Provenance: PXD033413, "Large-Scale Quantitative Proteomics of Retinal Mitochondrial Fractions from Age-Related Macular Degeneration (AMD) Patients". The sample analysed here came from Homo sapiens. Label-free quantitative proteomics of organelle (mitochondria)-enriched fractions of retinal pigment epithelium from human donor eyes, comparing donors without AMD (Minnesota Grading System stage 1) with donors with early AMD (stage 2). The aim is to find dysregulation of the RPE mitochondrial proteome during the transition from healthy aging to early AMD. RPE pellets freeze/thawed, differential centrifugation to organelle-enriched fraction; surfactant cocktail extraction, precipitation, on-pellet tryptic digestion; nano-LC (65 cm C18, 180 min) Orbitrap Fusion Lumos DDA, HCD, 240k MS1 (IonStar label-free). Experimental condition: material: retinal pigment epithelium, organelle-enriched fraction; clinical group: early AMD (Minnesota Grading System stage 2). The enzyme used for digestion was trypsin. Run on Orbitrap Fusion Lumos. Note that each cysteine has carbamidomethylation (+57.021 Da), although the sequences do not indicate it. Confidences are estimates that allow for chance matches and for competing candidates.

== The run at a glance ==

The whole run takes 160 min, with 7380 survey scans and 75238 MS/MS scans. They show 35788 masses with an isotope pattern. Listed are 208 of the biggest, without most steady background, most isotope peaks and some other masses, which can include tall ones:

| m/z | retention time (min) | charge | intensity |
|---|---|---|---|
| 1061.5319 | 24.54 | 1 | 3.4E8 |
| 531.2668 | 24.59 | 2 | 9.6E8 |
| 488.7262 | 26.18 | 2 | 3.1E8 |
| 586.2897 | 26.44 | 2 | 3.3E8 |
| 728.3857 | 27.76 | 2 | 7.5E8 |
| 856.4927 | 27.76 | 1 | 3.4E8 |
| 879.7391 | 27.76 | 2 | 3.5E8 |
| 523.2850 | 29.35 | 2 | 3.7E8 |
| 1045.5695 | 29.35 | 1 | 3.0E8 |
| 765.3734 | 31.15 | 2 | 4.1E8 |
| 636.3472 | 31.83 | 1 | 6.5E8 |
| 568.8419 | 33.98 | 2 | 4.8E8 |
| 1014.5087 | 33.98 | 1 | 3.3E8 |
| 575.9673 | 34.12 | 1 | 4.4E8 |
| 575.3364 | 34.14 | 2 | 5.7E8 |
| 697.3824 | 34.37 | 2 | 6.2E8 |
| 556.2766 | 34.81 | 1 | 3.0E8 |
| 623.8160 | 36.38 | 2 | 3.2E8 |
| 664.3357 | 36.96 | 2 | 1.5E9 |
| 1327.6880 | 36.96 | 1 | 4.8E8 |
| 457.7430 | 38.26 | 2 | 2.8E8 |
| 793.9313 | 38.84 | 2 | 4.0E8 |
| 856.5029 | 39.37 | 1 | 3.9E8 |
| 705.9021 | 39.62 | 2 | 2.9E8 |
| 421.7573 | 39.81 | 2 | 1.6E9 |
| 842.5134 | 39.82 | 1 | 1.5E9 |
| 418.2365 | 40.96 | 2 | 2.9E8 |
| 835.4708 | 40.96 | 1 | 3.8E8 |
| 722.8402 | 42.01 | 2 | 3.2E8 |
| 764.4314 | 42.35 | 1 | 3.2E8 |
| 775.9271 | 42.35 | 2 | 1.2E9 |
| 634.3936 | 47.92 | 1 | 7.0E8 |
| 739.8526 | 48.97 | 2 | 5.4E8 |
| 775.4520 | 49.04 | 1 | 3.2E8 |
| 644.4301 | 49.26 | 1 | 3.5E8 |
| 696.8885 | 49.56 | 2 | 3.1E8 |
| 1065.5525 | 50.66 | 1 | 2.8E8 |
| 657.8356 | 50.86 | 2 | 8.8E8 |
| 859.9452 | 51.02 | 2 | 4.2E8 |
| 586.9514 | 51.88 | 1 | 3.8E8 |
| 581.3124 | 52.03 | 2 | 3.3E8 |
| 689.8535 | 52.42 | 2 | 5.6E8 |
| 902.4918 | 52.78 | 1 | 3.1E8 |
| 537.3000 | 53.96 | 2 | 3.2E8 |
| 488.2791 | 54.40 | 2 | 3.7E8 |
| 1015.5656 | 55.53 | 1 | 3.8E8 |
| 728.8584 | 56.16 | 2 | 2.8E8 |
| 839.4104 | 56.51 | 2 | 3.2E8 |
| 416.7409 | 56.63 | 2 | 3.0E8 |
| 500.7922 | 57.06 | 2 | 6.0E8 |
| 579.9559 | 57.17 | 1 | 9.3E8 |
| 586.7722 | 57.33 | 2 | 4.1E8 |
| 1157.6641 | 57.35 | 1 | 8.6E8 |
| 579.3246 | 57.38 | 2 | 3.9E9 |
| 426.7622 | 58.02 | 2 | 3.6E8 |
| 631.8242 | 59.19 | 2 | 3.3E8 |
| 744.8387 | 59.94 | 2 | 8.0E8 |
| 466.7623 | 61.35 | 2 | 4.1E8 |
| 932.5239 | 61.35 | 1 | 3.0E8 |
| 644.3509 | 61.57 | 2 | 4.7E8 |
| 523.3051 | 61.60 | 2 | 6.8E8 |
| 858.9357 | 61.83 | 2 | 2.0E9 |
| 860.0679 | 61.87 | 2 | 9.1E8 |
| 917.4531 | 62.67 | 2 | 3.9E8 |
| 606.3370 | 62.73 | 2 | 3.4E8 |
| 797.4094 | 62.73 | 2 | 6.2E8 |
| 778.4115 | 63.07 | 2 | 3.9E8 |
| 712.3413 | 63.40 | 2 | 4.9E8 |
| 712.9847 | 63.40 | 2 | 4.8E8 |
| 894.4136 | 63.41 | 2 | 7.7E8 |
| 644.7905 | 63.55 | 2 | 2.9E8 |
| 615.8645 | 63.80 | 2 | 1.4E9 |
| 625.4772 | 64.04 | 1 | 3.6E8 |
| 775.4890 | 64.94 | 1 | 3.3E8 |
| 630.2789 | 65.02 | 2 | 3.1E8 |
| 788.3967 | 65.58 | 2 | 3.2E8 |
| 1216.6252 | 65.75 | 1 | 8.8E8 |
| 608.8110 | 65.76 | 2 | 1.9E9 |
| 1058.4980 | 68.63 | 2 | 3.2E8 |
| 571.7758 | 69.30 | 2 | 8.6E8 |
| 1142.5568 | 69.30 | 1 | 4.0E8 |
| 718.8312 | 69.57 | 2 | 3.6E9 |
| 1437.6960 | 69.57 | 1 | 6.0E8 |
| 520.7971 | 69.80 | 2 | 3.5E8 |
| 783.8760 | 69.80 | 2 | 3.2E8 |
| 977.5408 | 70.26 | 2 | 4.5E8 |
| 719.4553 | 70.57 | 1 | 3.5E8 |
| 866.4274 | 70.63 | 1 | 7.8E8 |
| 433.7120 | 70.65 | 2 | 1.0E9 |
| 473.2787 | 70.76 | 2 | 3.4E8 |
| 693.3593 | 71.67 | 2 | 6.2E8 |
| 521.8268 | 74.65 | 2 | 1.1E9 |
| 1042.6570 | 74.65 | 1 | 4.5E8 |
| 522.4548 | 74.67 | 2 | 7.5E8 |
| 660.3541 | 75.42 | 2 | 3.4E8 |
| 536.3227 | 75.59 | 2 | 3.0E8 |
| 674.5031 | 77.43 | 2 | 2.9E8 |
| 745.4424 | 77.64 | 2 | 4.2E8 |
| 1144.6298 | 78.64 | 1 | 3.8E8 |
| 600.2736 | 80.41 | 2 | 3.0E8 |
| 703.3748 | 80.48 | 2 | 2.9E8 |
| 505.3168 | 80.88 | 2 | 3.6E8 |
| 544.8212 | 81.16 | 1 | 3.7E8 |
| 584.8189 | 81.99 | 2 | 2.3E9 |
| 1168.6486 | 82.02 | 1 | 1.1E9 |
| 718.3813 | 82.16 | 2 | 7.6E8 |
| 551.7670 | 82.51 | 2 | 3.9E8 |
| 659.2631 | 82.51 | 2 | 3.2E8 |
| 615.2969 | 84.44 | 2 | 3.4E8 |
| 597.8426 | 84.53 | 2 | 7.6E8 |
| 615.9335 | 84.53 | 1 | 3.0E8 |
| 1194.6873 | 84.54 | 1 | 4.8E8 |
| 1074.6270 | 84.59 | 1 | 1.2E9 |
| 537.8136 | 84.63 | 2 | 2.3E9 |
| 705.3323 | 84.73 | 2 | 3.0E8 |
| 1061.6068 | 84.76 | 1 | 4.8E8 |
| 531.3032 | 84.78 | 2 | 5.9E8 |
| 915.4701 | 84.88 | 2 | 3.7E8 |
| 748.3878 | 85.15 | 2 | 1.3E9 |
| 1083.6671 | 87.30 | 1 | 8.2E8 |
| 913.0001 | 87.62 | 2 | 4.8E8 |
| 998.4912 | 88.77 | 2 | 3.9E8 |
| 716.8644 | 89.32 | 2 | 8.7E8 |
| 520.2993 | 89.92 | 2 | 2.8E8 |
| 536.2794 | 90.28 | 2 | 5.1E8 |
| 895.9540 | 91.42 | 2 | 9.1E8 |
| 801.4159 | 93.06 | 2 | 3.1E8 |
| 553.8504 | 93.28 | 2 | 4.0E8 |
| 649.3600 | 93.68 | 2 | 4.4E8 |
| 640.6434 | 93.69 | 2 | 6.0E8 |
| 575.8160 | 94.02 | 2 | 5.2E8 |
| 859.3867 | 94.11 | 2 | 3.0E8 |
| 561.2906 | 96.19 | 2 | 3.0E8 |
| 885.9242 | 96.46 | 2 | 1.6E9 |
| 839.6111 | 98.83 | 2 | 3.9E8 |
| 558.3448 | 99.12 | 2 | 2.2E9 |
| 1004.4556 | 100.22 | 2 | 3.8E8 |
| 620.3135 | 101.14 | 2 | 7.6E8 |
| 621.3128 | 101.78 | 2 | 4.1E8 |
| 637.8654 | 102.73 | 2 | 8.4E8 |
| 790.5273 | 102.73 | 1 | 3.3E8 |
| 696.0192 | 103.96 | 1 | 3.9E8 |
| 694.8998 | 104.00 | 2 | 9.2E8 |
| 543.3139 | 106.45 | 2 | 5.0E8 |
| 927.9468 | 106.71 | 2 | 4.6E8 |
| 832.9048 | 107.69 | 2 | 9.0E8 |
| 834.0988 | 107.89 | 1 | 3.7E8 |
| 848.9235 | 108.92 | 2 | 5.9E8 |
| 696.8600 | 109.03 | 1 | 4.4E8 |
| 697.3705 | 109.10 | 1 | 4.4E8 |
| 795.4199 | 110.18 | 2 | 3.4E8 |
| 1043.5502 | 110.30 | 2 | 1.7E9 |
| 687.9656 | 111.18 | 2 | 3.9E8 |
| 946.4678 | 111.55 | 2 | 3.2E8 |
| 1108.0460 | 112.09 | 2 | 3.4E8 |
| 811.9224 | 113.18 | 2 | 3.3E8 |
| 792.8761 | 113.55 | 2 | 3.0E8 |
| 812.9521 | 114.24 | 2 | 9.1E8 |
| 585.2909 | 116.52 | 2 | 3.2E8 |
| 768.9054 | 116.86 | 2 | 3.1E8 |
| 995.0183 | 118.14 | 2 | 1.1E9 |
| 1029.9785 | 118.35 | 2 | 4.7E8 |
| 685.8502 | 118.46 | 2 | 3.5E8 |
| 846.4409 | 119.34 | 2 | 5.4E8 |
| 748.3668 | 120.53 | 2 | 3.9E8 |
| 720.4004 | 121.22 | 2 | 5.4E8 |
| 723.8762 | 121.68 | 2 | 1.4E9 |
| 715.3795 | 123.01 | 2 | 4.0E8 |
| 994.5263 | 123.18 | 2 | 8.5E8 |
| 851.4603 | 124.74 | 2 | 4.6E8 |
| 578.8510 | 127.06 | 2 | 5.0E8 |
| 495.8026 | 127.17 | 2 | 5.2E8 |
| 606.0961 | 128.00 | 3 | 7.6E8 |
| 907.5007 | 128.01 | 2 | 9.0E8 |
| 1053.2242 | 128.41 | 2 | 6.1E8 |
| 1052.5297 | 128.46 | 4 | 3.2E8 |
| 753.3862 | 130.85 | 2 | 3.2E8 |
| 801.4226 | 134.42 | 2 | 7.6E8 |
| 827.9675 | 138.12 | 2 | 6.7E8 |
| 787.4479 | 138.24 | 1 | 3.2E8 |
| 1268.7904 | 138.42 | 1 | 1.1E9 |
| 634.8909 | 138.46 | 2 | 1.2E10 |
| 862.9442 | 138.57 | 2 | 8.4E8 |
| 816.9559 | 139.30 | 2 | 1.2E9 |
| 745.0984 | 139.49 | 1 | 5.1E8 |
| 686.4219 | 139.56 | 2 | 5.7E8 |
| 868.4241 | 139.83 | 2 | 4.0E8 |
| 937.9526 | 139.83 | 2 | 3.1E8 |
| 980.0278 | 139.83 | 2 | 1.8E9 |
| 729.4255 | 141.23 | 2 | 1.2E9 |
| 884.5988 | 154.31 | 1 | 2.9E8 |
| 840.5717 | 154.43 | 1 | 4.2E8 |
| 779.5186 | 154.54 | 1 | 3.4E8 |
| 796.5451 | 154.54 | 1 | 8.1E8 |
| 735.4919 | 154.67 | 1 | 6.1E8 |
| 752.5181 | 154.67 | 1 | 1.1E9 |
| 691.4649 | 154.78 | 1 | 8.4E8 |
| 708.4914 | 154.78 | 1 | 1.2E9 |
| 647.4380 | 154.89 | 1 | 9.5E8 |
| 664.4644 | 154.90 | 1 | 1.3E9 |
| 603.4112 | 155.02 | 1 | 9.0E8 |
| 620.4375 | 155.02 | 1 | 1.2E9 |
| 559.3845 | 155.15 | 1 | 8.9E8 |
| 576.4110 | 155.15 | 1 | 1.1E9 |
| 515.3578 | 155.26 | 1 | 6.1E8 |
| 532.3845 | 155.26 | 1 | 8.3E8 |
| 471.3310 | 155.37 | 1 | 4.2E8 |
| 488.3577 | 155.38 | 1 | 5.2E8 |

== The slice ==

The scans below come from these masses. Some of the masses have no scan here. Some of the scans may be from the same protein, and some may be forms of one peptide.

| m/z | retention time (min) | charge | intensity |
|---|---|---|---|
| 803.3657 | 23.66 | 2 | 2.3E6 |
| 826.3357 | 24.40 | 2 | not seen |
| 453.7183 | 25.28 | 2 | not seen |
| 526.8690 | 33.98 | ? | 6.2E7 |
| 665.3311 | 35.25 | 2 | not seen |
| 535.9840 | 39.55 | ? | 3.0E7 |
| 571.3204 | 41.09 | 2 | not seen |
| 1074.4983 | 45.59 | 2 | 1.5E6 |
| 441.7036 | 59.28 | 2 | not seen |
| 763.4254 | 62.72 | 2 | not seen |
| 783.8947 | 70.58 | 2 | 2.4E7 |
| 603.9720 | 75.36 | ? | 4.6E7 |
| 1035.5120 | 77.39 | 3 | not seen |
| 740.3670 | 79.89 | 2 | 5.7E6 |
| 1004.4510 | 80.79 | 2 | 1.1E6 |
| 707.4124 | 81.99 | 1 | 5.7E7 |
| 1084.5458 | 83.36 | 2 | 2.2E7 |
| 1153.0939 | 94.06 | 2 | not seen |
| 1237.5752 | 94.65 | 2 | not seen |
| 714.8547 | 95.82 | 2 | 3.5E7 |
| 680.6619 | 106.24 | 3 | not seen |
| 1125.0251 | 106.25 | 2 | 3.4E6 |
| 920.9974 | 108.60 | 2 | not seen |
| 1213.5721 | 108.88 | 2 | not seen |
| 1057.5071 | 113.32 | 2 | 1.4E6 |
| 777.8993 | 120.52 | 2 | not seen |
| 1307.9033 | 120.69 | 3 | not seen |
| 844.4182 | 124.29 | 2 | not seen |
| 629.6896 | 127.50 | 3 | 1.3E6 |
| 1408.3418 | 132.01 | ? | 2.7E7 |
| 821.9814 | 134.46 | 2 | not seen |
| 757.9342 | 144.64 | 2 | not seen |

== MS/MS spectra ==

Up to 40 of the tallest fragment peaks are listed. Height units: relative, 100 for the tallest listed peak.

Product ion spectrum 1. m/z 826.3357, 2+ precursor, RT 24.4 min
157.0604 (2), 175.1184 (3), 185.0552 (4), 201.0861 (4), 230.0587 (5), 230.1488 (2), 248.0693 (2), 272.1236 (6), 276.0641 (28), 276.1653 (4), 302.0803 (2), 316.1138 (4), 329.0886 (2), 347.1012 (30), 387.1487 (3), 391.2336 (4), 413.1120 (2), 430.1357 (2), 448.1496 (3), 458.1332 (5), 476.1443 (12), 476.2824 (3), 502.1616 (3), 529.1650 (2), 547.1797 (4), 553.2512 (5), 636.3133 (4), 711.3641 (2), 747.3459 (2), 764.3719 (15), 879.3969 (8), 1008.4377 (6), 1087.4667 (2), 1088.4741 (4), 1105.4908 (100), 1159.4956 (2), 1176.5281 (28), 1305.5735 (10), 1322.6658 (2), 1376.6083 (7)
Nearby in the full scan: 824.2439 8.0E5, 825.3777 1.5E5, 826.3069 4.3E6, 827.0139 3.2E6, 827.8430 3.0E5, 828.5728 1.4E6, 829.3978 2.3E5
Explained peaks: none
Peptide: no peptide assigned

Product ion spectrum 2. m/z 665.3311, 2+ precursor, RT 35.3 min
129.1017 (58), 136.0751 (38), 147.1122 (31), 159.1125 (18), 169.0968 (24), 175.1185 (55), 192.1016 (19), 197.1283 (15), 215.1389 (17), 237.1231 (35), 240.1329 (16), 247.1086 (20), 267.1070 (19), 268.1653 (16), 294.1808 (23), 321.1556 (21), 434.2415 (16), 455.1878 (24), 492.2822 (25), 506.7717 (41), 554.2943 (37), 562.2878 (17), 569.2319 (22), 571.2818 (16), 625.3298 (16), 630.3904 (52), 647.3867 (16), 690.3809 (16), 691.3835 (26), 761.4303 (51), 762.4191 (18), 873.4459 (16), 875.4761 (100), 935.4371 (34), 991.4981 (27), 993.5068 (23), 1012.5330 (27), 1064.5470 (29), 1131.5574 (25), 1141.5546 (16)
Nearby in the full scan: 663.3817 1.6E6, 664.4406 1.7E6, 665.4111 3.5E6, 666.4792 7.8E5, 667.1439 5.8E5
Explained peaks: 175.1185 (y1 +R), 630.3904 (y6), 761.4303 (y7 +M), 875.4761 (y8 +N), 1012.5330 (y9 +H), 506.7717 (y9 2+), 455.1878 (b4), 569.2319 (b5 +N), 562.2878 (y10-H2O 2+)
Peptide: STEHNMGLALTR
Probability correct: 0.99
Protein: Alpha-1,6-mannosyl-glycoprotein 2-beta-N-acetylglucosaminyltransferase (MGAT2, Q10469)

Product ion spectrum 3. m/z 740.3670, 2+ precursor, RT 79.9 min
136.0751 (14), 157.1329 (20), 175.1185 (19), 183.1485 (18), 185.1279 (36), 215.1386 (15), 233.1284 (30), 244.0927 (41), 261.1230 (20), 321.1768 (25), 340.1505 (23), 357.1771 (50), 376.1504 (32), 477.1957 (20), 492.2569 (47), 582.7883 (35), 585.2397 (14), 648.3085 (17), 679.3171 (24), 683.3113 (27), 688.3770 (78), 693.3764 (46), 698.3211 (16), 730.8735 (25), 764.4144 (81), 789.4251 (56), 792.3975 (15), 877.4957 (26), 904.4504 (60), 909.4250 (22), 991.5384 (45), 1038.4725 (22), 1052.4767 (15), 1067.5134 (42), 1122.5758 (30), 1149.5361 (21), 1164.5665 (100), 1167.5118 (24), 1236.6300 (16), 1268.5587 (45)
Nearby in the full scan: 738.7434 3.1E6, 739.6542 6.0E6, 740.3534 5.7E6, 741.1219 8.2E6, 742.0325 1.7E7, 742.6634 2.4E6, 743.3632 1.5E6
Explained peaks: 175.1185 (y1 +R), 492.2569 (y4 +PGY), 688.3770 (y6 +PV), 789.4251 (y7 +T), 904.4504 (y8 +D), 1067.5134 (y9 +Y), 1164.5665 (y10 +P), 582.7883 (y10 2+), 648.3085 (y11 2+ +M), 185.1279 (b2 +LA), 157.1329 (a2), 376.1504 (int(PYD)), 477.1957 (int(PYDT)), 136.0751 (Y immonium)
Peptide: LAMPYDTPVPGYR
Probability correct: 0.99
Protein: Glycogen phosphorylase, muscle form (PYGM, P11217)

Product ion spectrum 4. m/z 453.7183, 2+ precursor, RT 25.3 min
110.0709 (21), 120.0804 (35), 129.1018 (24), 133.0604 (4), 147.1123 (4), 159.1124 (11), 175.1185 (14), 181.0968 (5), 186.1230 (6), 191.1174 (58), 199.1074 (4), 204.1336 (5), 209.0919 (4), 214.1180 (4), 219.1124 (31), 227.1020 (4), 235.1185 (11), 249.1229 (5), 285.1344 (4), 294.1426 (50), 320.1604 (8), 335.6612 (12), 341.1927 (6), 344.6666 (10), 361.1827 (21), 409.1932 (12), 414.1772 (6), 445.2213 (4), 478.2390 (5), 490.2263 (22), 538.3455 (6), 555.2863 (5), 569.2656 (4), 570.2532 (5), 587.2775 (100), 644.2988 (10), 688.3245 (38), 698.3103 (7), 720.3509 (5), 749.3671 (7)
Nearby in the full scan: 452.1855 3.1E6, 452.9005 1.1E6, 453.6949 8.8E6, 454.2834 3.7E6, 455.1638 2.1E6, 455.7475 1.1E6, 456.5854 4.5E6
Explained peaks: 175.1185 (y1 +R), 361.1827 (y3 +GE), 490.2263 (y4 +E), 587.2775 (y5 +P), 294.1426 (y5 2+), 688.3245 (y6 +T), 344.6666 (y6 2+), 219.1124 (b2 +AF), 320.1604 (b3 +T), 569.2656 (y5-H2O), 570.2532 (y5-NH3), 285.1344 (y5-H2O 2+), 335.6612 (y6-H2O 2+), 409.1932 (y7-H2O 2+), 191.1174 (a2), 181.0968 (int(TP-H2O)), 199.1074 (int(TP)), 209.0919 (int(PE-H2O)), 227.1020 (int(PE)), 249.1229 (int(FT)), 120.0804 (F immonium)
Peptide: AFTPEGER
Probability correct: 0.99
Protein: Endoplasmic reticulum chaperone BiP (HSPA5, P11021)

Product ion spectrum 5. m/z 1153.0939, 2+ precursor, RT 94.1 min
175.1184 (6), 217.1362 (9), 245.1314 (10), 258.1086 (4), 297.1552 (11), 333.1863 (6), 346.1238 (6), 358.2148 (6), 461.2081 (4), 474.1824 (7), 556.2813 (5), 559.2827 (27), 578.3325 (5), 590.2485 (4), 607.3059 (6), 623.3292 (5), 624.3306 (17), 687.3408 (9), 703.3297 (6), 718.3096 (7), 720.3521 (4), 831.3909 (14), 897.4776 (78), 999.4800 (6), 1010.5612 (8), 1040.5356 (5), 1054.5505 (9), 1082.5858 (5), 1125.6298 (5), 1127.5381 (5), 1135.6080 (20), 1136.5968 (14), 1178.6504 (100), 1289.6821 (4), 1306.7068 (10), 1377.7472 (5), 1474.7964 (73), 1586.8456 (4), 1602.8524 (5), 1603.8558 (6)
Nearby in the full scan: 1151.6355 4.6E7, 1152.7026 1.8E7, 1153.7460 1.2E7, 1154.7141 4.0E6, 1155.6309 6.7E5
Explained peaks: 175.1184 (y1 +R), 333.1863 (y3 +GT), 559.2827 (y5 +PE), 687.3408 (y6 +Q), 897.4776 (y8 +PI), 1010.5612 (y9 +L), 1178.6504 (y11 +PA), 1306.7068 (y12 +Q), 1377.7472 (y13 +A), 1474.7964 (y14 +P), 1602.8524 (y15 +Q), 245.1314 (b2 +ML), 358.2148 (b3 +I), 703.3297 (b6 +SEE), 831.3909 (b7 +Q), 999.4800 (b9 +PA), 1127.5381 (b10 +Q), 1289.6821 (y12-NH3), 556.2813 (b5-H2O), 217.1362 (a2), 258.1086 (int(EQ)), 297.1552 (int(QPA)), 346.1238 (int(SEE)), 474.1824 (int(SEEQ)), 578.3325 (int(PAQPAL)), 1603.8558 (y15 M+1)
Peptide: MLISEEQPAQPALPIQPEGTR
Probability correct: 0.99
Protein: Type 2 phosphatidylinositol 4,5-bisphosphate 4-phosphatase (PIP4P2, Q8N4L2)

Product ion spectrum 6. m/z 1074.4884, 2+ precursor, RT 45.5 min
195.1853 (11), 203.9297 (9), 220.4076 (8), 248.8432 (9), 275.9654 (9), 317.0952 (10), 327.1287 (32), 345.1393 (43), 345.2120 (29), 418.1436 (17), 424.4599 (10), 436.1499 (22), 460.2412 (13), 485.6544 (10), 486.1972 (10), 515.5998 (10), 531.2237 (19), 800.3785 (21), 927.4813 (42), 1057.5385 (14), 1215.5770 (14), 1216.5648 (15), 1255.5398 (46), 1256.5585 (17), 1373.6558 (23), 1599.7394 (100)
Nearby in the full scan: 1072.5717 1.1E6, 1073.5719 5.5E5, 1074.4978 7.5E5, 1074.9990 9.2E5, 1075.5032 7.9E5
Explained peaks: 345.2120 (y3 +PTK), 460.2412 (y4 +D), 927.4813 (y8), 1215.5770 (y11 +NSS), 1373.6558 (y13 +GT), 1599.7394 (y15 +PE), 800.3785 (y15 2+), 436.1499 (b4), 317.0952 (b3-H2O), 418.1436 (b4-H2O), 531.2237 (b5-H2O)
Peptide: SSCTLPEGTNSSPQEIDPTK
Probability correct: 0.90
Protein: Transmembrane 9 superfamily member 4 (TM9SF4, Q92544)

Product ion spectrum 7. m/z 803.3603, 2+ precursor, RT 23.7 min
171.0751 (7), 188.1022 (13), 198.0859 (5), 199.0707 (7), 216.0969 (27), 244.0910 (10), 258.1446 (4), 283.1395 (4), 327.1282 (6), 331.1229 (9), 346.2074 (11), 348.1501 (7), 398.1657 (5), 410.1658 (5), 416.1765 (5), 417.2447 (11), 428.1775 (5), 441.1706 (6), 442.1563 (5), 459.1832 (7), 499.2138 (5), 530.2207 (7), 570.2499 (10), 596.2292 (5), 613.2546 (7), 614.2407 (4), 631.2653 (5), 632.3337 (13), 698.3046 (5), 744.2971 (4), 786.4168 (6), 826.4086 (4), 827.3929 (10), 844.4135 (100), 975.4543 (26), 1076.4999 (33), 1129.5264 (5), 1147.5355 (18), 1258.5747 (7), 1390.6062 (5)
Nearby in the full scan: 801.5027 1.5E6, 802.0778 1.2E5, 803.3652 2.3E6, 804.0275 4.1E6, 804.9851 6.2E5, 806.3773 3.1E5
Explained peaks: 346.2074 (y3 +AQK), 417.2447 (y4 +A), 632.3337 (y6 +NT), 844.4135 (y8 +PD), 975.4543 (y9 +M), 1076.4999 (y10 +T), 1147.5355 (y11 +A), 216.0969 (b2 +NT), 331.1229 (b3 +D), 459.1832 (b4 +Q), 530.2207 (b5 +A), 631.2653 (b6 +T), 258.1446 (y2-NH3), 826.4086 (y8-H2O), 827.3929 (y8-NH3), 1129.5264 (y11-H2O), 1258.5747 (y12-NH3), 198.0859 (b2-H2O), 199.0707 (b2-NH3), 441.1706 (b4-H2O), 442.1563 (b4-NH3), 613.2546 (b6-H2O), 614.2407 (b6-NH3), 744.2971 (b7-H2O), 188.1022 (a2), 244.0910 (int(DQ)), 327.1282 (int(PDN)), 416.1765 (int(TDQA)), 428.1775 (int(PDNT)), 499.2138 (int(PDNTA)), 570.2499 (int(PDNTAA))
Peptide: NTDQATMPDNTAAQK
Probability correct: 0.99
Protein: Myosin-14 (MYH14, Q7Z406)

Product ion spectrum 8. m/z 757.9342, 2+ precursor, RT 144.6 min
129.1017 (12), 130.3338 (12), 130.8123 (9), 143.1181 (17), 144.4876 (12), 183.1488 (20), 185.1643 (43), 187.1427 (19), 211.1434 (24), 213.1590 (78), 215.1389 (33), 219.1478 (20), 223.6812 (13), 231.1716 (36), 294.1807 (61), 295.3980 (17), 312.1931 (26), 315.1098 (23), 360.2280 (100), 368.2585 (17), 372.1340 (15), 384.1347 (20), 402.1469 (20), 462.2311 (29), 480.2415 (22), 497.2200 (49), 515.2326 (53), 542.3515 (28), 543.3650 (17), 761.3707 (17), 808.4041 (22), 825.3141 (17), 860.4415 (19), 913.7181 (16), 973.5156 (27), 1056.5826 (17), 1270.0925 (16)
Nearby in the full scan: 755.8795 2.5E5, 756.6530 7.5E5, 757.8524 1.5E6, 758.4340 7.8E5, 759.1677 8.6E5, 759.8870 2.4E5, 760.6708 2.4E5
Explained peaks: 231.1716 (y2 +IV), 542.3515 (y5 +PLT), 1056.5826 (y10), 213.1590 (b2 +IV), 360.2280 (b3 +F), 860.4415 (b8), 973.5156 (b9 +I), 185.1643 (a2), 294.1807 (int(PLT-H2O)), 312.1931 (int(PLT)), 315.1098 (int(PGC)), 402.1469 (int(PGCS))
Peptide: IVFVPGCSIPLTIV
Probability correct: 0.90
Protein: Arginine--tRNA ligase, cytoplasmic (RARS1, P54136)

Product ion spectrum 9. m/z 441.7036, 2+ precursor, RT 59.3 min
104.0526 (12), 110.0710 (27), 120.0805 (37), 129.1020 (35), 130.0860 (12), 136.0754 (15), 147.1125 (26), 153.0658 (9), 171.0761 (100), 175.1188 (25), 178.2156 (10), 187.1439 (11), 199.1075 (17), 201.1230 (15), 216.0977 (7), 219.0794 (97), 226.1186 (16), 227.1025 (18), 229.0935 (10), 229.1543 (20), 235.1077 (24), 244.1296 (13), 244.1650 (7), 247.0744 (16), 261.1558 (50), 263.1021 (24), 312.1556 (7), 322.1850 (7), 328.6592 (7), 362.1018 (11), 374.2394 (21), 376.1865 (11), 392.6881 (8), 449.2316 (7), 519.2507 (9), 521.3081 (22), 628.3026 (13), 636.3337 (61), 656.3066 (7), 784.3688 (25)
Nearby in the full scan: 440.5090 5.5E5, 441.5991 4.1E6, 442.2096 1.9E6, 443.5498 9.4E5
Explained peaks: 147.1125 (y1 +K), 261.1558 (y2 +N), 374.2394 (y3 +L), 521.3081 (y4 +F), 636.3337 (y5 +D), 247.0744 (b2 +DM), 362.1018 (b3 +D), 129.1020 (y1-H2O), 130.0860 (y1-NH3), 244.1296 (y2-NH3), 219.0794 (a2), 235.1077 (int(DF-CO)), 263.1021 (int(DF)), 376.1865 (int(DFL)), 104.0526 (M immonium), 120.0805 (F immonium)
Peptide: DMDFLNK
Probability correct: 0.99
Protein: Phosphatidylinositol 5-phosphate 4-kinase type-2 gamma (PIP4K2C, Q8TBX8)

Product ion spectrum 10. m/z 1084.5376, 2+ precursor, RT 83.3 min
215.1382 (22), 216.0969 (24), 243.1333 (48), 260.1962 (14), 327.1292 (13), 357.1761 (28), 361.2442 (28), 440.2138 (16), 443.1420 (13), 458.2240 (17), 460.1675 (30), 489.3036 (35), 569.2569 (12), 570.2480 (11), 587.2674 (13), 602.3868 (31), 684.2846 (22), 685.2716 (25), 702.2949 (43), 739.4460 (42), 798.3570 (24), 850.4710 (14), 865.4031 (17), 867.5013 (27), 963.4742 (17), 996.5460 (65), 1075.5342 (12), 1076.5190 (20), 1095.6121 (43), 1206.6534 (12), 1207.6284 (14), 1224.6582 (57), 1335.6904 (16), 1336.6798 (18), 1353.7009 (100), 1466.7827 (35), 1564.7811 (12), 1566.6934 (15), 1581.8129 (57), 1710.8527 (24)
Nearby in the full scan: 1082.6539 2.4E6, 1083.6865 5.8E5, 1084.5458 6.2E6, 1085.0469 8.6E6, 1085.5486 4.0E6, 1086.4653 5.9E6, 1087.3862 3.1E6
Explained peaks: 260.1962 (y2 +IK), 361.2442 (y3 +T), 489.3036 (y4 +Q), 602.3868 (y5 +I), 739.4460 (y6 +H), 867.5013 (y7 +Q), 996.5460 (y8 +E), 1095.6121 (y9 +V), 1224.6582 (y10 +E), 1353.7009 (y11 +E), 1466.7827 (y12 +I), 1581.8129 (y13 +D), 1710.8527 (y14 +E), 963.4742 (y16 2+ +NT), 243.1333 (b2 +LE), 357.1761 (b3 +N), 458.2240 (b4 +T), 587.2674 (b5 +E), 702.2949 (b6 +D), 1566.6934 (b13), 850.4710 (y7-NH3), 1206.6534 (y10-H2O), 1207.6284 (y10-NH3), 1335.6904 (y11-H2O), 1336.6798 (y11-NH3), 1564.7811 (y13-NH3), 440.2138 (b4-H2O), 569.2569 (b5-H2O), 684.2846 (b6-H2O), 685.2716 (b6-NH3), 798.3570 (b7-NH3), 215.1382 (a2), 1075.5342 (prec-H2O 2+), 216.0969 (int(NT)), 460.1675 (int(NTED))
Peptide: LENTEDIEEVEQHIQTIK
Probability correct: 0.99
Protein: Lysosomal cobalamin transport escort protein LMBD1 (LMBRD1, Q9NUN5)

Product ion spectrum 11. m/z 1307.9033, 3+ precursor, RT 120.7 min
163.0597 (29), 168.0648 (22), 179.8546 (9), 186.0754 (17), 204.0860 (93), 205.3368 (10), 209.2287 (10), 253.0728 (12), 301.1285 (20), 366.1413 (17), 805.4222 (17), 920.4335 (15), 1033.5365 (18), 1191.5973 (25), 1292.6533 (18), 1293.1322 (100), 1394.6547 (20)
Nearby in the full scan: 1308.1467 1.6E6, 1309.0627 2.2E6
Explained peaks: none
Peptide: unidentified

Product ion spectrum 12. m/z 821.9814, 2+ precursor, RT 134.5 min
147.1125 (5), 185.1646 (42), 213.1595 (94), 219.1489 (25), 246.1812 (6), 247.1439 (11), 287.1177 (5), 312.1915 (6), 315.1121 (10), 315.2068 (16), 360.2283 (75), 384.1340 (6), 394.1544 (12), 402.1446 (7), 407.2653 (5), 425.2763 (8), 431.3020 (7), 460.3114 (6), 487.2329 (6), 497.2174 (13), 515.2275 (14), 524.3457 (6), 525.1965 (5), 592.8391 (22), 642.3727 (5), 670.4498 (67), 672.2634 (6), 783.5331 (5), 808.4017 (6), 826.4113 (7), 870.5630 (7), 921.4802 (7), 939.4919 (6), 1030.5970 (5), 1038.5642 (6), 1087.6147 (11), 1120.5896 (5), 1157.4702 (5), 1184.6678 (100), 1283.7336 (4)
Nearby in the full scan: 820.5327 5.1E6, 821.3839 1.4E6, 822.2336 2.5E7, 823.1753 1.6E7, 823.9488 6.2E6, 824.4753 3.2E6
Against scan 8, the neutral mass is about 128.09 Da heavier. The peaks in common include that scan's b2 and b3. Moved by the same mass: that scan's y5 to 670.4498 (y6 here), y10 to 1184.6678 (y11 here).
Explained peaks: 147.1125 (y1 +K), 246.1812 (y2 +V), 460.3114 (y4 +TI), 670.4498 (y6 +PL), 783.5331 (y7 +I), 870.5630 (y8 +S), 1030.5970 (y9 +C), 1087.6147 (y10 +G), 1184.6678 (y11 +P), 592.8391 (y11 2+), 1283.7336 (y12 +V), 642.3727 (y12 2+), 213.1595 (b2 +IV), 360.2283 (b3 +F), 185.1646 (a2), 219.1489 (int(VF-CO)), 247.1439 (int(VF)), 312.1915 (int(PLT)), 315.1121 (int(PGC)), 402.1446 (int(PGCS)), 425.2763 (int(IPLT)), 515.2275 (int(PGCSI)), 524.3457 (int(PLTIV))
Peptide: IVFVPGCSIPLTIVK
Probability correct: 0.99
Protein: Arginine--tRNA ligase, cytoplasmic (RARS1, P54136)

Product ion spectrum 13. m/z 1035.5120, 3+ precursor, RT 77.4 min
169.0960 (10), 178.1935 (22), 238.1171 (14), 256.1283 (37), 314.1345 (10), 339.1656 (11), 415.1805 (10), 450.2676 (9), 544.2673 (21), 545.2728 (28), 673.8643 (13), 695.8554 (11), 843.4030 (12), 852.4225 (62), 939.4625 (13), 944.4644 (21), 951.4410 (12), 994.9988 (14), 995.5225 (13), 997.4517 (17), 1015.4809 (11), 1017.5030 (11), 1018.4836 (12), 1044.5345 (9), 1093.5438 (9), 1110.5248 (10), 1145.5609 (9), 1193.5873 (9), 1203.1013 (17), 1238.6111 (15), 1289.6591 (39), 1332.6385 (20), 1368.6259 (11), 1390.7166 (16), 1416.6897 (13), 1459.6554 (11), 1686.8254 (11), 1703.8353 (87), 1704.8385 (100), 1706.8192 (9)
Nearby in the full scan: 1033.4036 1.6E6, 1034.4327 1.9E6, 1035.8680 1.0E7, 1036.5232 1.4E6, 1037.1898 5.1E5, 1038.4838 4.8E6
Explained peaks: 450.2676 (y4), 951.4410 (y8), 1289.6591 (y11 +PLK), 1390.7166 (y12 +T), 695.8554 (y12 2+), 1703.8353 (y15 +PTD), 852.4225 (y15 2+), 994.9988 (y18 2+ +ATI), 1044.5345 (y19 2+ +V), 1145.5609 (y21 2+ +SD), 944.4644 (y27 3+), 1686.8254 (y15-NH3), 843.4030 (y15-H2O 2+), 1093.5438 (y20-NH3 2+), 1193.5873 (y22-H2O 2+), 256.1283 (b3-H2O), 169.0960 (int(PA)), 314.1345 (int(PTD)), 415.1805 (int(PTDT)), 1704.8385 (y15 M+1)
Peptide: ATTPASTANSDVATIPTDTPLKEENEGFVK
Probability correct: 0.90
Protein: C-Jun-amino-terminal kinase-interacting protein 4 (SPAG9, O60271)

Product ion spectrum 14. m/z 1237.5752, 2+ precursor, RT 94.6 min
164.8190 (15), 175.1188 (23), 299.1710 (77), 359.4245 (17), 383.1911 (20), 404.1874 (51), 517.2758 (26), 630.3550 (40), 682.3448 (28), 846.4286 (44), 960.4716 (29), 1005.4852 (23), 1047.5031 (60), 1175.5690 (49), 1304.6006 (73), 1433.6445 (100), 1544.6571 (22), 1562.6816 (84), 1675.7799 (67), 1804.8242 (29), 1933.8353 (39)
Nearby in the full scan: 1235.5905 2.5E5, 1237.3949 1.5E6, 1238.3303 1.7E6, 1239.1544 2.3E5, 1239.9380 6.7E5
Explained peaks: 175.1188 (y1 +R), 404.1874 (y3 +ND), 517.2758 (y4 +L), 630.3550 (y5 +L), 846.4286 (y7 +SE), 960.4716 (y8 +N), 1047.5031 (y9 +S), 1175.5690 (y10 +Q), 1304.6006 (y11 +E), 1433.6445 (y12 +E), 1562.6816 (y13 +E), 1675.7799 (y14 +L), 1804.8242 (y15 +E), 1933.8353 (y16 +E), 299.1710 (b3 +LGQ), 1544.6571 (y13-H2O)
Peptide: LGQLEEELEEEQSNSELLNDR
Probability correct: 0.99
Protein: Myosin-14 (MYH14, Q7Z406)

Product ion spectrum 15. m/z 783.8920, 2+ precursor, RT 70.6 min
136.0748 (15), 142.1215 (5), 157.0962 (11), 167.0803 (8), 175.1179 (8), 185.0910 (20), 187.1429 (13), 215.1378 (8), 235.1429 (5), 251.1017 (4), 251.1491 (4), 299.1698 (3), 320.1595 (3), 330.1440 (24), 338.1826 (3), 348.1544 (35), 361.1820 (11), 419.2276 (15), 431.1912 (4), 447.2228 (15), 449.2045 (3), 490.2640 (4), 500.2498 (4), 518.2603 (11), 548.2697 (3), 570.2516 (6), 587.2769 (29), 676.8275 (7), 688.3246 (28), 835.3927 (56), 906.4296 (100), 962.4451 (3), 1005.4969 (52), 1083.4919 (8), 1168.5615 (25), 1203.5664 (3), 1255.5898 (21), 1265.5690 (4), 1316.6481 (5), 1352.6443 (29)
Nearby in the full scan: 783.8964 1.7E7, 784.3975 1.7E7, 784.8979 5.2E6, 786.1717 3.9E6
Compared with scan 4, this peptide measures about 660.35 Da heavier. Recurring here: scan 4's y1, y3, y5 and y6.
Explained peaks: 175.1179 (y1 +R), 361.1820 (y3 +GE), 587.2769 (y5 +PE), 688.3246 (y6 +T), 835.3927 (y7 +F), 906.4296 (y8 +A), 1005.4969 (y9 +V), 1168.5615 (y10 +Y), 1255.5898 (y11 +S), 1352.6443 (y12 +P), 676.8275 (y12 2+), 215.1378 (b2 +IT), 570.2516 (y5-NH3), 187.1429 (a2), 157.0962 (int(PS-CO)), 167.0803 (int(PS-H2O)), 185.0910 (int(PS)), 251.1017 (int(SY)), 320.1595 (int(AFT)), 330.1440 (int(PSY-H2O)), 348.1544 (int(PSY)), 419.2276 (int(VAFT)), 447.2228 (int(PSYV)), 449.2045 (int(TPSY)), 518.2603 (int(PSYVA)), 136.0748 (Y immonium)
Peptide: ITPSYVAFTPEGER
Probability correct: 0.99
Protein: Endoplasmic reticulum chaperone BiP (HSPA5, P11021)

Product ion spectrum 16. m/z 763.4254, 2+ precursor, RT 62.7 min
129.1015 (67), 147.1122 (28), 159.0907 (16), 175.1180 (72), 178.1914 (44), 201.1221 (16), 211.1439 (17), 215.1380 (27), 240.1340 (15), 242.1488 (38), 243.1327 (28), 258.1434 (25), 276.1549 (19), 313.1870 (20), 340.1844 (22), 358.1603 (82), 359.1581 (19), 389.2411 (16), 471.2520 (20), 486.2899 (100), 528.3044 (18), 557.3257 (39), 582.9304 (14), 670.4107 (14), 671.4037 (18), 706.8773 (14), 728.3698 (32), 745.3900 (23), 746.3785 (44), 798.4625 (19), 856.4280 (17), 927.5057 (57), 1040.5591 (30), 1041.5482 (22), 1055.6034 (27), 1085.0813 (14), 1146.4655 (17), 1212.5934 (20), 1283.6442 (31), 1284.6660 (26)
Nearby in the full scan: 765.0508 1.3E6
Explained peaks: 147.1122 (y1 +K), 276.1549 (y2 +E), 389.2411 (y3 +L), 486.2899 (y4 +P), 557.3257 (y5 +A), 670.4107 (y6 +L), 798.4625 (y7 +Q), 927.5057 (y8 +E), 1055.6034 (y9 +K), 528.3044 (y9 2+), 706.8773 (y12 2+ +EDL), 243.1327 (b2 +LE), 358.1603 (b3 +D), 471.2520 (b4 +L), 728.3698 (b6 +KE), 856.4280 (b7 +Q), 1040.5591 (b9 +LA), 129.1015 (y1-H2O), 258.1434 (y2-H2O), 215.1380 (a2), 211.1439 (int(PL)), 242.1488 (int(QL)), 313.1870 (int(QLA)), 340.1844 (int(PLE))
Peptide: LEDLKEQLAPLEK
Probability correct: 0.99
Protein: Calcium uniporter protein, mitochondrial (MCU, Q8NE86)

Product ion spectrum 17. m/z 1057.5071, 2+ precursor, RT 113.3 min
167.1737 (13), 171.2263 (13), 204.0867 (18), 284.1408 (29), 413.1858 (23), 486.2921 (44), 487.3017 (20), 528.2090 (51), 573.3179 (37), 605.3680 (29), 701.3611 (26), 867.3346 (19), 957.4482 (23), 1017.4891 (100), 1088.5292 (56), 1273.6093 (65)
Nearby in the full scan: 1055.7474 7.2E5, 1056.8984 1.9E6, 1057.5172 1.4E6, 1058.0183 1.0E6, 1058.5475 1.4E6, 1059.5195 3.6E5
Explained peaks: 486.2921 (y4), 573.3179 (y5 +S), 1017.4891 (y9), 1088.5292 (y10 +A), 1273.6093 (y12 +GQ), 957.4482 (y17 2+), 284.1408 (int(PW)), 528.2090 (int(PWED))
Peptide: LSPWEDLGQAPTMDSPLEK
Probability correct: 0.90
Protein: Phospholipid phosphatase-related protein type 2 (PLPPR2, Q96GM1)

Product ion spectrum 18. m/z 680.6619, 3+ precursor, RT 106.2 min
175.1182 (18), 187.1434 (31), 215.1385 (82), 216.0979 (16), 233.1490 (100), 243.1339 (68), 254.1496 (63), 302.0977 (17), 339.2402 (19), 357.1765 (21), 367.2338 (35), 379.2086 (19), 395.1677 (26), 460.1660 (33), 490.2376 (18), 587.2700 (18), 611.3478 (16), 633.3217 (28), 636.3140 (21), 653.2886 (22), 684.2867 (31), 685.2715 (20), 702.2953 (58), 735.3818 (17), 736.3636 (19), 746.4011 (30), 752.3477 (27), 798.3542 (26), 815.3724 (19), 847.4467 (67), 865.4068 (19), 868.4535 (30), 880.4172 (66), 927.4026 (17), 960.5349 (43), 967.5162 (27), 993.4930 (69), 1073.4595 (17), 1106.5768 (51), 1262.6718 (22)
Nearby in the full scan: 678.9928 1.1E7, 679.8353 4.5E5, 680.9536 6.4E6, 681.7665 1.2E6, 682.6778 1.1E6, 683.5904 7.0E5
Relative to scan 10, the neutral mass is about 128.10 Da lighter. Recurring here: scan 10's b2, b3, b5 and b6. Moved by the same mass: that scan's y3 to 233.1490 (y2 here), y6 to 611.3478 (y5 here), y8 to 868.4535 (y7 here), y9 to 967.5162 (y8 here).
Explained peaks: 233.1490 (y2 +TI), 611.3478 (y5 +HIQ), 868.4535 (y7 +EQ), 967.5162 (y8 +V), 243.1339 (b2 +LE), 357.1765 (b3 +N), 587.2700 (b5 +TE), 702.2953 (b6 +D), 815.3724 (b7 +I), 1073.4595 (b9 +EE), 684.2867 (b6-H2O), 685.2715 (b6-NH3), 798.3542 (b7-NH3), 927.4026 (b8-NH3), 215.1385 (a2), 216.0979 (int(NT)), 379.2086 (int(QHI)), 395.1677 (int(EQH)), 460.1660 (int(NTED))
Peptide: LENTEDIEEVEQHIQTI
Probability correct: 0.99
Protein: Lysosomal cobalamin transport escort protein LMBD1 (LMBRD1, Q9NUN5)

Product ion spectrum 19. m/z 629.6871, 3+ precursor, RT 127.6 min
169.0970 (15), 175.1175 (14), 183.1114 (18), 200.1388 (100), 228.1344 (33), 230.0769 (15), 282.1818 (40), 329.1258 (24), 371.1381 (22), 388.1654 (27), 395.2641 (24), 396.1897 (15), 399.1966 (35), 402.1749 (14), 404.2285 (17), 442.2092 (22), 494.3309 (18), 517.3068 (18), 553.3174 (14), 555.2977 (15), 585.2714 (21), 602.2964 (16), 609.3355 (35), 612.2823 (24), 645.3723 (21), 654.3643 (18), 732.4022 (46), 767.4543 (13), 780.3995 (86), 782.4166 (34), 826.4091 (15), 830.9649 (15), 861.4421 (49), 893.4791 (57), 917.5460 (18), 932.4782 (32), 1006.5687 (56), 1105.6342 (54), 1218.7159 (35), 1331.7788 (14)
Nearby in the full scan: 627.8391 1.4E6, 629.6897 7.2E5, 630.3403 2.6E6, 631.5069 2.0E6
Explained peaks: 399.1966 (y3 +HDK), 609.3355 (y5 +PI), 780.3995 (y7 +GN), 893.4791 (y8 +L), 1006.5687 (y9 +I), 1105.6342 (y10 +V), 553.3174 (y10 2+), 1218.7159 (y11 +I), 1331.7788 (y12 +L), 228.1344 (b2 +NL), 388.1654 (b3 +C), 782.4166 (b7), 371.1381 (b3-NH3), 200.1388 (a2), 169.0970 (int(PA)), 282.1818 (int(PAL)), 329.1258 (int(CPA)), 395.2641 (int(PALI)), 442.2092 (int(LCPA)), 494.3309 (int(PALIV))
Peptide: NLCPALIVILGNPIHDK
Probability correct: 0.99
Protein: Brefeldin A-inhibited guanine nucleotide-exchange protein 3 (ARFGEF3, Q5TH69)

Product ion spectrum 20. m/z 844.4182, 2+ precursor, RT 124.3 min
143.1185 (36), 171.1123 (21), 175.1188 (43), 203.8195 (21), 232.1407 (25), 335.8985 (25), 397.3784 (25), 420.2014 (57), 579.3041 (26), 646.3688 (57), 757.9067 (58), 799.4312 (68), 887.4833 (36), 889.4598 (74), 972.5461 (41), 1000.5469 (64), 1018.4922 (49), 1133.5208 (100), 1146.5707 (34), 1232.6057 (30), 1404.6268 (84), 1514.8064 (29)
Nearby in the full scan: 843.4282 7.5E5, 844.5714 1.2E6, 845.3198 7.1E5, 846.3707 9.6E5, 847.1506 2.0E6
Explained peaks: 175.1188 (y1 +R), 232.1407 (y2 +G), 420.2014 (y4 +GM), 646.3688 (y6 +LL), 889.4598 (y9 +GAD), 1018.4922 (y10 +E), 1133.5208 (y11 +D), 1232.6057 (y12 +V), 1404.6268 (y14 +GD), 171.1123 (b2 +GL), 143.1185 (a2)
Peptide: GLIGDVDEGADLLGMGR
Probability correct: 0.99
Protein: C-Jun-amino-terminal kinase-interacting protein 4 (SPAG9, O60271)

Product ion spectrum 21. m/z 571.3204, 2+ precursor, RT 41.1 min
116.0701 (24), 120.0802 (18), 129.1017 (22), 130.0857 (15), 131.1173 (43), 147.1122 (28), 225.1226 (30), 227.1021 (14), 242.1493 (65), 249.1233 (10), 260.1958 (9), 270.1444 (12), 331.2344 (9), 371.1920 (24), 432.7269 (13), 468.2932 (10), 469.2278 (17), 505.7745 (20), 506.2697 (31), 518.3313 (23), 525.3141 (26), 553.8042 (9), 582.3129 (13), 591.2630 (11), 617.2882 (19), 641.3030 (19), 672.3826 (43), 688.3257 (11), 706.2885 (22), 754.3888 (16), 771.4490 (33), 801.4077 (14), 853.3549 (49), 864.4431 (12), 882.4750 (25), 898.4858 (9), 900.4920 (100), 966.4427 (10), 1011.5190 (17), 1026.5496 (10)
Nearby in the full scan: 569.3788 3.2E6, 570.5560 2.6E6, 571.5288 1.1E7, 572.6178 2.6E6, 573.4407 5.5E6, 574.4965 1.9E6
Explained peaks: 147.1122 (y1 +K), 260.1958 (y2 +I), 331.2344 (y3 +A), 468.2932 (y4 +H), 525.3141 (y5 +G), 672.3826 (y6 +F), 771.4490 (y7 +V), 900.4920 (y8 +E), 242.1493 (b2 +LQ), 371.1920 (b3 +E), 129.1017 (y1-H2O), 130.0857 (y1-NH3), 882.4750 (y8-H2O), 1011.5190 (y9-NH3), 505.7745 (y9-H2O 2+), 506.2697 (y9-NH3 2+), 225.1226 (b2-NH3), 864.4431 (b8-H2O), 120.0802 (F immonium)
Peptide: LQEVFGHAIK
Probability correct: 0.99
Protein: Arginine--tRNA ligase, cytoplasmic (RARS1, P54136)

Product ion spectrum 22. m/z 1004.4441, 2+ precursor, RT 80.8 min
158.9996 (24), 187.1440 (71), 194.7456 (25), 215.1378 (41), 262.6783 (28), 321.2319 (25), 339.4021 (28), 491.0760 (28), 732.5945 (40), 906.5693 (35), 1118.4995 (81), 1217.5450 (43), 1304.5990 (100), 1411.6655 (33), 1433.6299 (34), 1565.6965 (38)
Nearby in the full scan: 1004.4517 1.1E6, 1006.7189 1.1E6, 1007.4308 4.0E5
Explained peaks: 1118.4995 (y9), 1217.5450 (y10 +V), 1304.5990 (y11 +S), 1433.6299 (y12 +E), 215.1378 (b2 +TL), 187.1440 (a2)
Peptide: TLNDMESVDSEYYNSLK
Probability correct: 0.90
Protein: E3 ubiquitin-protein ligase NEDD4-like (NEDD4L, Q96PU5)

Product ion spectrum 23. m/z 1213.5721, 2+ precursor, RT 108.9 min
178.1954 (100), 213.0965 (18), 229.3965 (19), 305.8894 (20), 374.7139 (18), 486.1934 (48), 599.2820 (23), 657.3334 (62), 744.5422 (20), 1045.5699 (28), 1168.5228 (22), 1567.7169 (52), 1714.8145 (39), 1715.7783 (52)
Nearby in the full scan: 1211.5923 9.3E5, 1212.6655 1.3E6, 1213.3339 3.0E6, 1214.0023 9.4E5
Explained peaks: 657.3334 (y5), 1168.5228 (y10), 1567.7169 (y14), 1714.8145 (y15 +F), 486.1934 (b4), 599.2820 (b5 +I)
Peptide: NQNEIIFGLNDGYYGAPFEHK
Probability correct: 0.90
Protein: UV radiation resistance-associated gene protein (UVRAG, Q9P2Y5)

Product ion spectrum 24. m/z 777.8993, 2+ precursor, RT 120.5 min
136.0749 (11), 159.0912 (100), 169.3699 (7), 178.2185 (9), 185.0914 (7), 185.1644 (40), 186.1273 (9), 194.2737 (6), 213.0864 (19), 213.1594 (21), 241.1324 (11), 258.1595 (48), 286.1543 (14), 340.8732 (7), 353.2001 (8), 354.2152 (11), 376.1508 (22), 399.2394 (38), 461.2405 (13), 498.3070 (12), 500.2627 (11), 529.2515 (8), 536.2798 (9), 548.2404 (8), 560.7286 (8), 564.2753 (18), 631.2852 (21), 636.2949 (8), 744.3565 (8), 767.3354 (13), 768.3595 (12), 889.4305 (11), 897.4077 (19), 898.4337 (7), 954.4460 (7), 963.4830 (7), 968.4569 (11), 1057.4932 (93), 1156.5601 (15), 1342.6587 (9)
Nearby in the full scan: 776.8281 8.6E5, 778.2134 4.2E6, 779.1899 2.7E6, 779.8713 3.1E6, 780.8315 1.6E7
Explained peaks: 631.2852 (y6), 1057.4932 (y10), 529.2515 (y10 2+), 1156.5601 (y11 +V), 213.1594 (b2 +LV), 399.2394 (b3 +W), 498.3070 (b4 +V), 185.1644 (a2), 185.0914 (int(PS)), 258.1595 (int(VW-CO)), 286.1543 (int(VW)), 564.2753 (int(PSELH)), 159.0912 (W immonium)
Peptide: LVWVPSELHGFEAA
Probability correct: 0.90
Protein: Myosin-14 (MYH14, Q7Z406)

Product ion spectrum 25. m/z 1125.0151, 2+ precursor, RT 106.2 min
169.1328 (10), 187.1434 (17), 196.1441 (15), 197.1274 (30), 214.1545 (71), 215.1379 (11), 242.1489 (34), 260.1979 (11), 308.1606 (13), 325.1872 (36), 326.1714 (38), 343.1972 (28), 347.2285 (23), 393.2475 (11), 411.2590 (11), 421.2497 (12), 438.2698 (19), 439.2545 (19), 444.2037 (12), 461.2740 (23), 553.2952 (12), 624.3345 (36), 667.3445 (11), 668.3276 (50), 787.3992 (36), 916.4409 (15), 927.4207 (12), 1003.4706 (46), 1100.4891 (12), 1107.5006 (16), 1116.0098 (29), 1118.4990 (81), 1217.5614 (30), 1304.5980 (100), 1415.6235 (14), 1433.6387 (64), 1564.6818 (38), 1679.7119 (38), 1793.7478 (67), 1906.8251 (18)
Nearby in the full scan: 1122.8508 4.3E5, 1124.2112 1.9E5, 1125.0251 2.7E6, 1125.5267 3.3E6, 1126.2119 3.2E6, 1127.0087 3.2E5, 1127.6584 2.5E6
Against scan 22, the neutral mass is about 241.14 Da heavier. The peaks in common include that scan's y9, y10, y11 and y12.
Explained peaks: 260.1979 (y2 +LK), 347.2285 (y3 +S), 461.2740 (y4 +N), 624.3345 (y5 +Y), 787.3992 (y6 +Y), 916.4409 (y7 +E), 1003.4706 (y8 +S), 1118.4990 (y9 +D), 1217.5614 (y10 +V), 1304.5980 (y11 +S), 1433.6387 (y12 +E), 1564.6818 (y13 +M), 1679.7119 (y14 +D), 1793.7478 (y15 +N), 1906.8251 (y16 +L), 242.1489 (b2 +QI), 343.1972 (b3 +T), 1100.4891 (y9-H2O), 1415.6235 (y12-H2O), 325.1872 (b3-H2O), 326.1714 (b3-NH3), 438.2698 (b4-H2O), 439.2545 (b4-NH3), 553.2952 (b5-NH3), 667.3445 (b6-H2O), 668.3276 (b6-NH3), 927.4207 (b8-H2O), 214.1545 (a2), 1116.0098 (prec-H2O 2+), 187.1434 (int(IT-CO)), 197.1274 (int(IT-H2O)), 215.1379 (int(IT))
Peptide: QITLNDMESVDSEYYNSLK
Probability correct: 0.99
Protein: E3 ubiquitin-protein ligase NEDD4-like (NEDD4L, Q96PU5)

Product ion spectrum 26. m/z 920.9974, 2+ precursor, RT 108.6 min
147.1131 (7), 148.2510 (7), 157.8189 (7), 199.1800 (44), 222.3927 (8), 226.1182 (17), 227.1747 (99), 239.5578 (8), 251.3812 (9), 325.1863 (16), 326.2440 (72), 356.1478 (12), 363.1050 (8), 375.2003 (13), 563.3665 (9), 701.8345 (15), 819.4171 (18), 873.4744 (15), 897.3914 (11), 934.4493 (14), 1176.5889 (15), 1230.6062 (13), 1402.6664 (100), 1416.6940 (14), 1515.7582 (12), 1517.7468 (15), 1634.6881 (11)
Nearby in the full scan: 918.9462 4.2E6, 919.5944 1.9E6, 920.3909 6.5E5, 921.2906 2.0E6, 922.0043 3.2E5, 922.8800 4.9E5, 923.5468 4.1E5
Explained peaks: 147.1131 (y1 +K), 375.2003 (y3 +NN), 819.4171 (y7), 934.4493 (y8 +D), 1176.5889 (y10 +EL), 1402.6664 (y12 +PE), 701.8345 (y12 2+), 1515.7582 (y13 +L), 227.1747 (b2 +LL), 326.2440 (b3 +V), 199.1800 (a2), 356.1478 (int(PEE))
Peptide: LLVLPEELDTETINNK
Probability correct: 0.99
Protein: Serine beta-lactamase-like protein LACTB, mitochondrial (LACTB, P83111)

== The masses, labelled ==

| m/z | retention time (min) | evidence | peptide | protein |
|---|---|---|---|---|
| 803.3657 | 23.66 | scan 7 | NTDQATMPDNTAAQK | MYH14 |
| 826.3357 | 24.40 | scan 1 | not assigned | - |
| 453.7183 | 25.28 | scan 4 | AFTPEGER | HSPA5 |
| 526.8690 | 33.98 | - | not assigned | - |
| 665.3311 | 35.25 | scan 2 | STEHNMGLALTR | MGAT2 |
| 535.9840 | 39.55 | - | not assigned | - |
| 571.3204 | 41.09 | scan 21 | LQEVFGHAIK | RARS1 |
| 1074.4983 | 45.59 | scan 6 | SSCTLPEGTNSSPQEIDPTK | TM9SF4 |
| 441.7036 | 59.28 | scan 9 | DMDFLNK | PIP4K2C |
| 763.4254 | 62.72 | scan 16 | LEDLKEQLAPLEK | MCU |
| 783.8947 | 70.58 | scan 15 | ITPSYVAFTPEGER | HSPA5 |
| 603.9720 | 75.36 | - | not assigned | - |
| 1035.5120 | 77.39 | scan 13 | ATTPASTANSDVATIPTDTPLKEENEGFVK | SPAG9 |
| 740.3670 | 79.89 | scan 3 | LAMPYDTPVPGYR | PYGM |
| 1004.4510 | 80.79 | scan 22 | TLNDMESVDSEYYNSLK | NEDD4L |
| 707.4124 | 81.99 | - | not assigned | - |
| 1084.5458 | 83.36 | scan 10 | LENTEDIEEVEQHIQTIK | LMBRD1 |
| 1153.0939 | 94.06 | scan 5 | MLISEEQPAQPALPIQPEGTR | PIP4P2 |
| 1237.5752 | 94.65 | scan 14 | LGQLEEELEEEQSNSELLNDR | MYH14 |
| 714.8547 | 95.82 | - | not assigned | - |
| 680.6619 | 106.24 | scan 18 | LENTEDIEEVEQHIQTI | LMBRD1 |
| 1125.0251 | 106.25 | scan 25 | QITLNDMESVDSEYYNSLK | NEDD4L |
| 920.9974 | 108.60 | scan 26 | LLVLPEELDTETINNK | LACTB |
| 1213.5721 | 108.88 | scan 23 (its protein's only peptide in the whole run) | NQNEIIFGLNDGYYGAPFEHK | UVRAG (rests on one peptide) |
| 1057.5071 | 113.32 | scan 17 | LSPWEDLGQAPTMDSPLEK | PLPPR2 |
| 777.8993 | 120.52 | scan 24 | LVWVPSELHGFEAA | MYH14 |
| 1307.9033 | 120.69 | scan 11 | not assigned | - |
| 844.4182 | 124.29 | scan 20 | GLIGDVDEGADLLGMGR | SPAG9 |
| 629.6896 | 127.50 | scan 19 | NLCPALIVILGNPIHDK | ARFGEF3 |
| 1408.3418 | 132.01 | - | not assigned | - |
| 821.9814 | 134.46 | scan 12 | IVFVPGCSIPLTIVK | RARS1 |
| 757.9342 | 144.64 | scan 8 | IVFVPGCSIPLTIV | RARS1 |

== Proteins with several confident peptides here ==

- Scans 4 and 15: 2 peptides of Endoplasmic reticulum chaperone BiP (HSPA5, P11021). These scans cover residues 61-74 of its 654 residues.
- Scans 7, 14 and 24: 3 peptides of Myosin-14 (MYH14, Q7Z406). These scans cover residues 55-68, 385-399 and 1755-1775 of its 1995 residues.
- Scans 8, 12 and 21: 3 peptides of Arginine--tRNA ligase, cytoplasmic (RARS1, P54136). These scans cover residues 80-89 and 363-377 of its 660 residues.
- Scans 10 and 18: 2 peptides of Lysosomal cobalamin transport escort protein LMBD1 (LMBRD1, Q9NUN5). These scans cover residues 235-252 of its 540 residues.
- Scans 13 and 20: 2 peptides of C-Jun-amino-terminal kinase-interacting protein 4 (SPAG9, O60271). These scans cover residues 274-303 and 392-408 of its 1321 residues.
- Scans 22 and 25: 2 peptides of E3 ubiquitin-protein ligase NEDD4-like (NEDD4L, Q96PU5). These scans cover residues 743-761 of its 975 residues.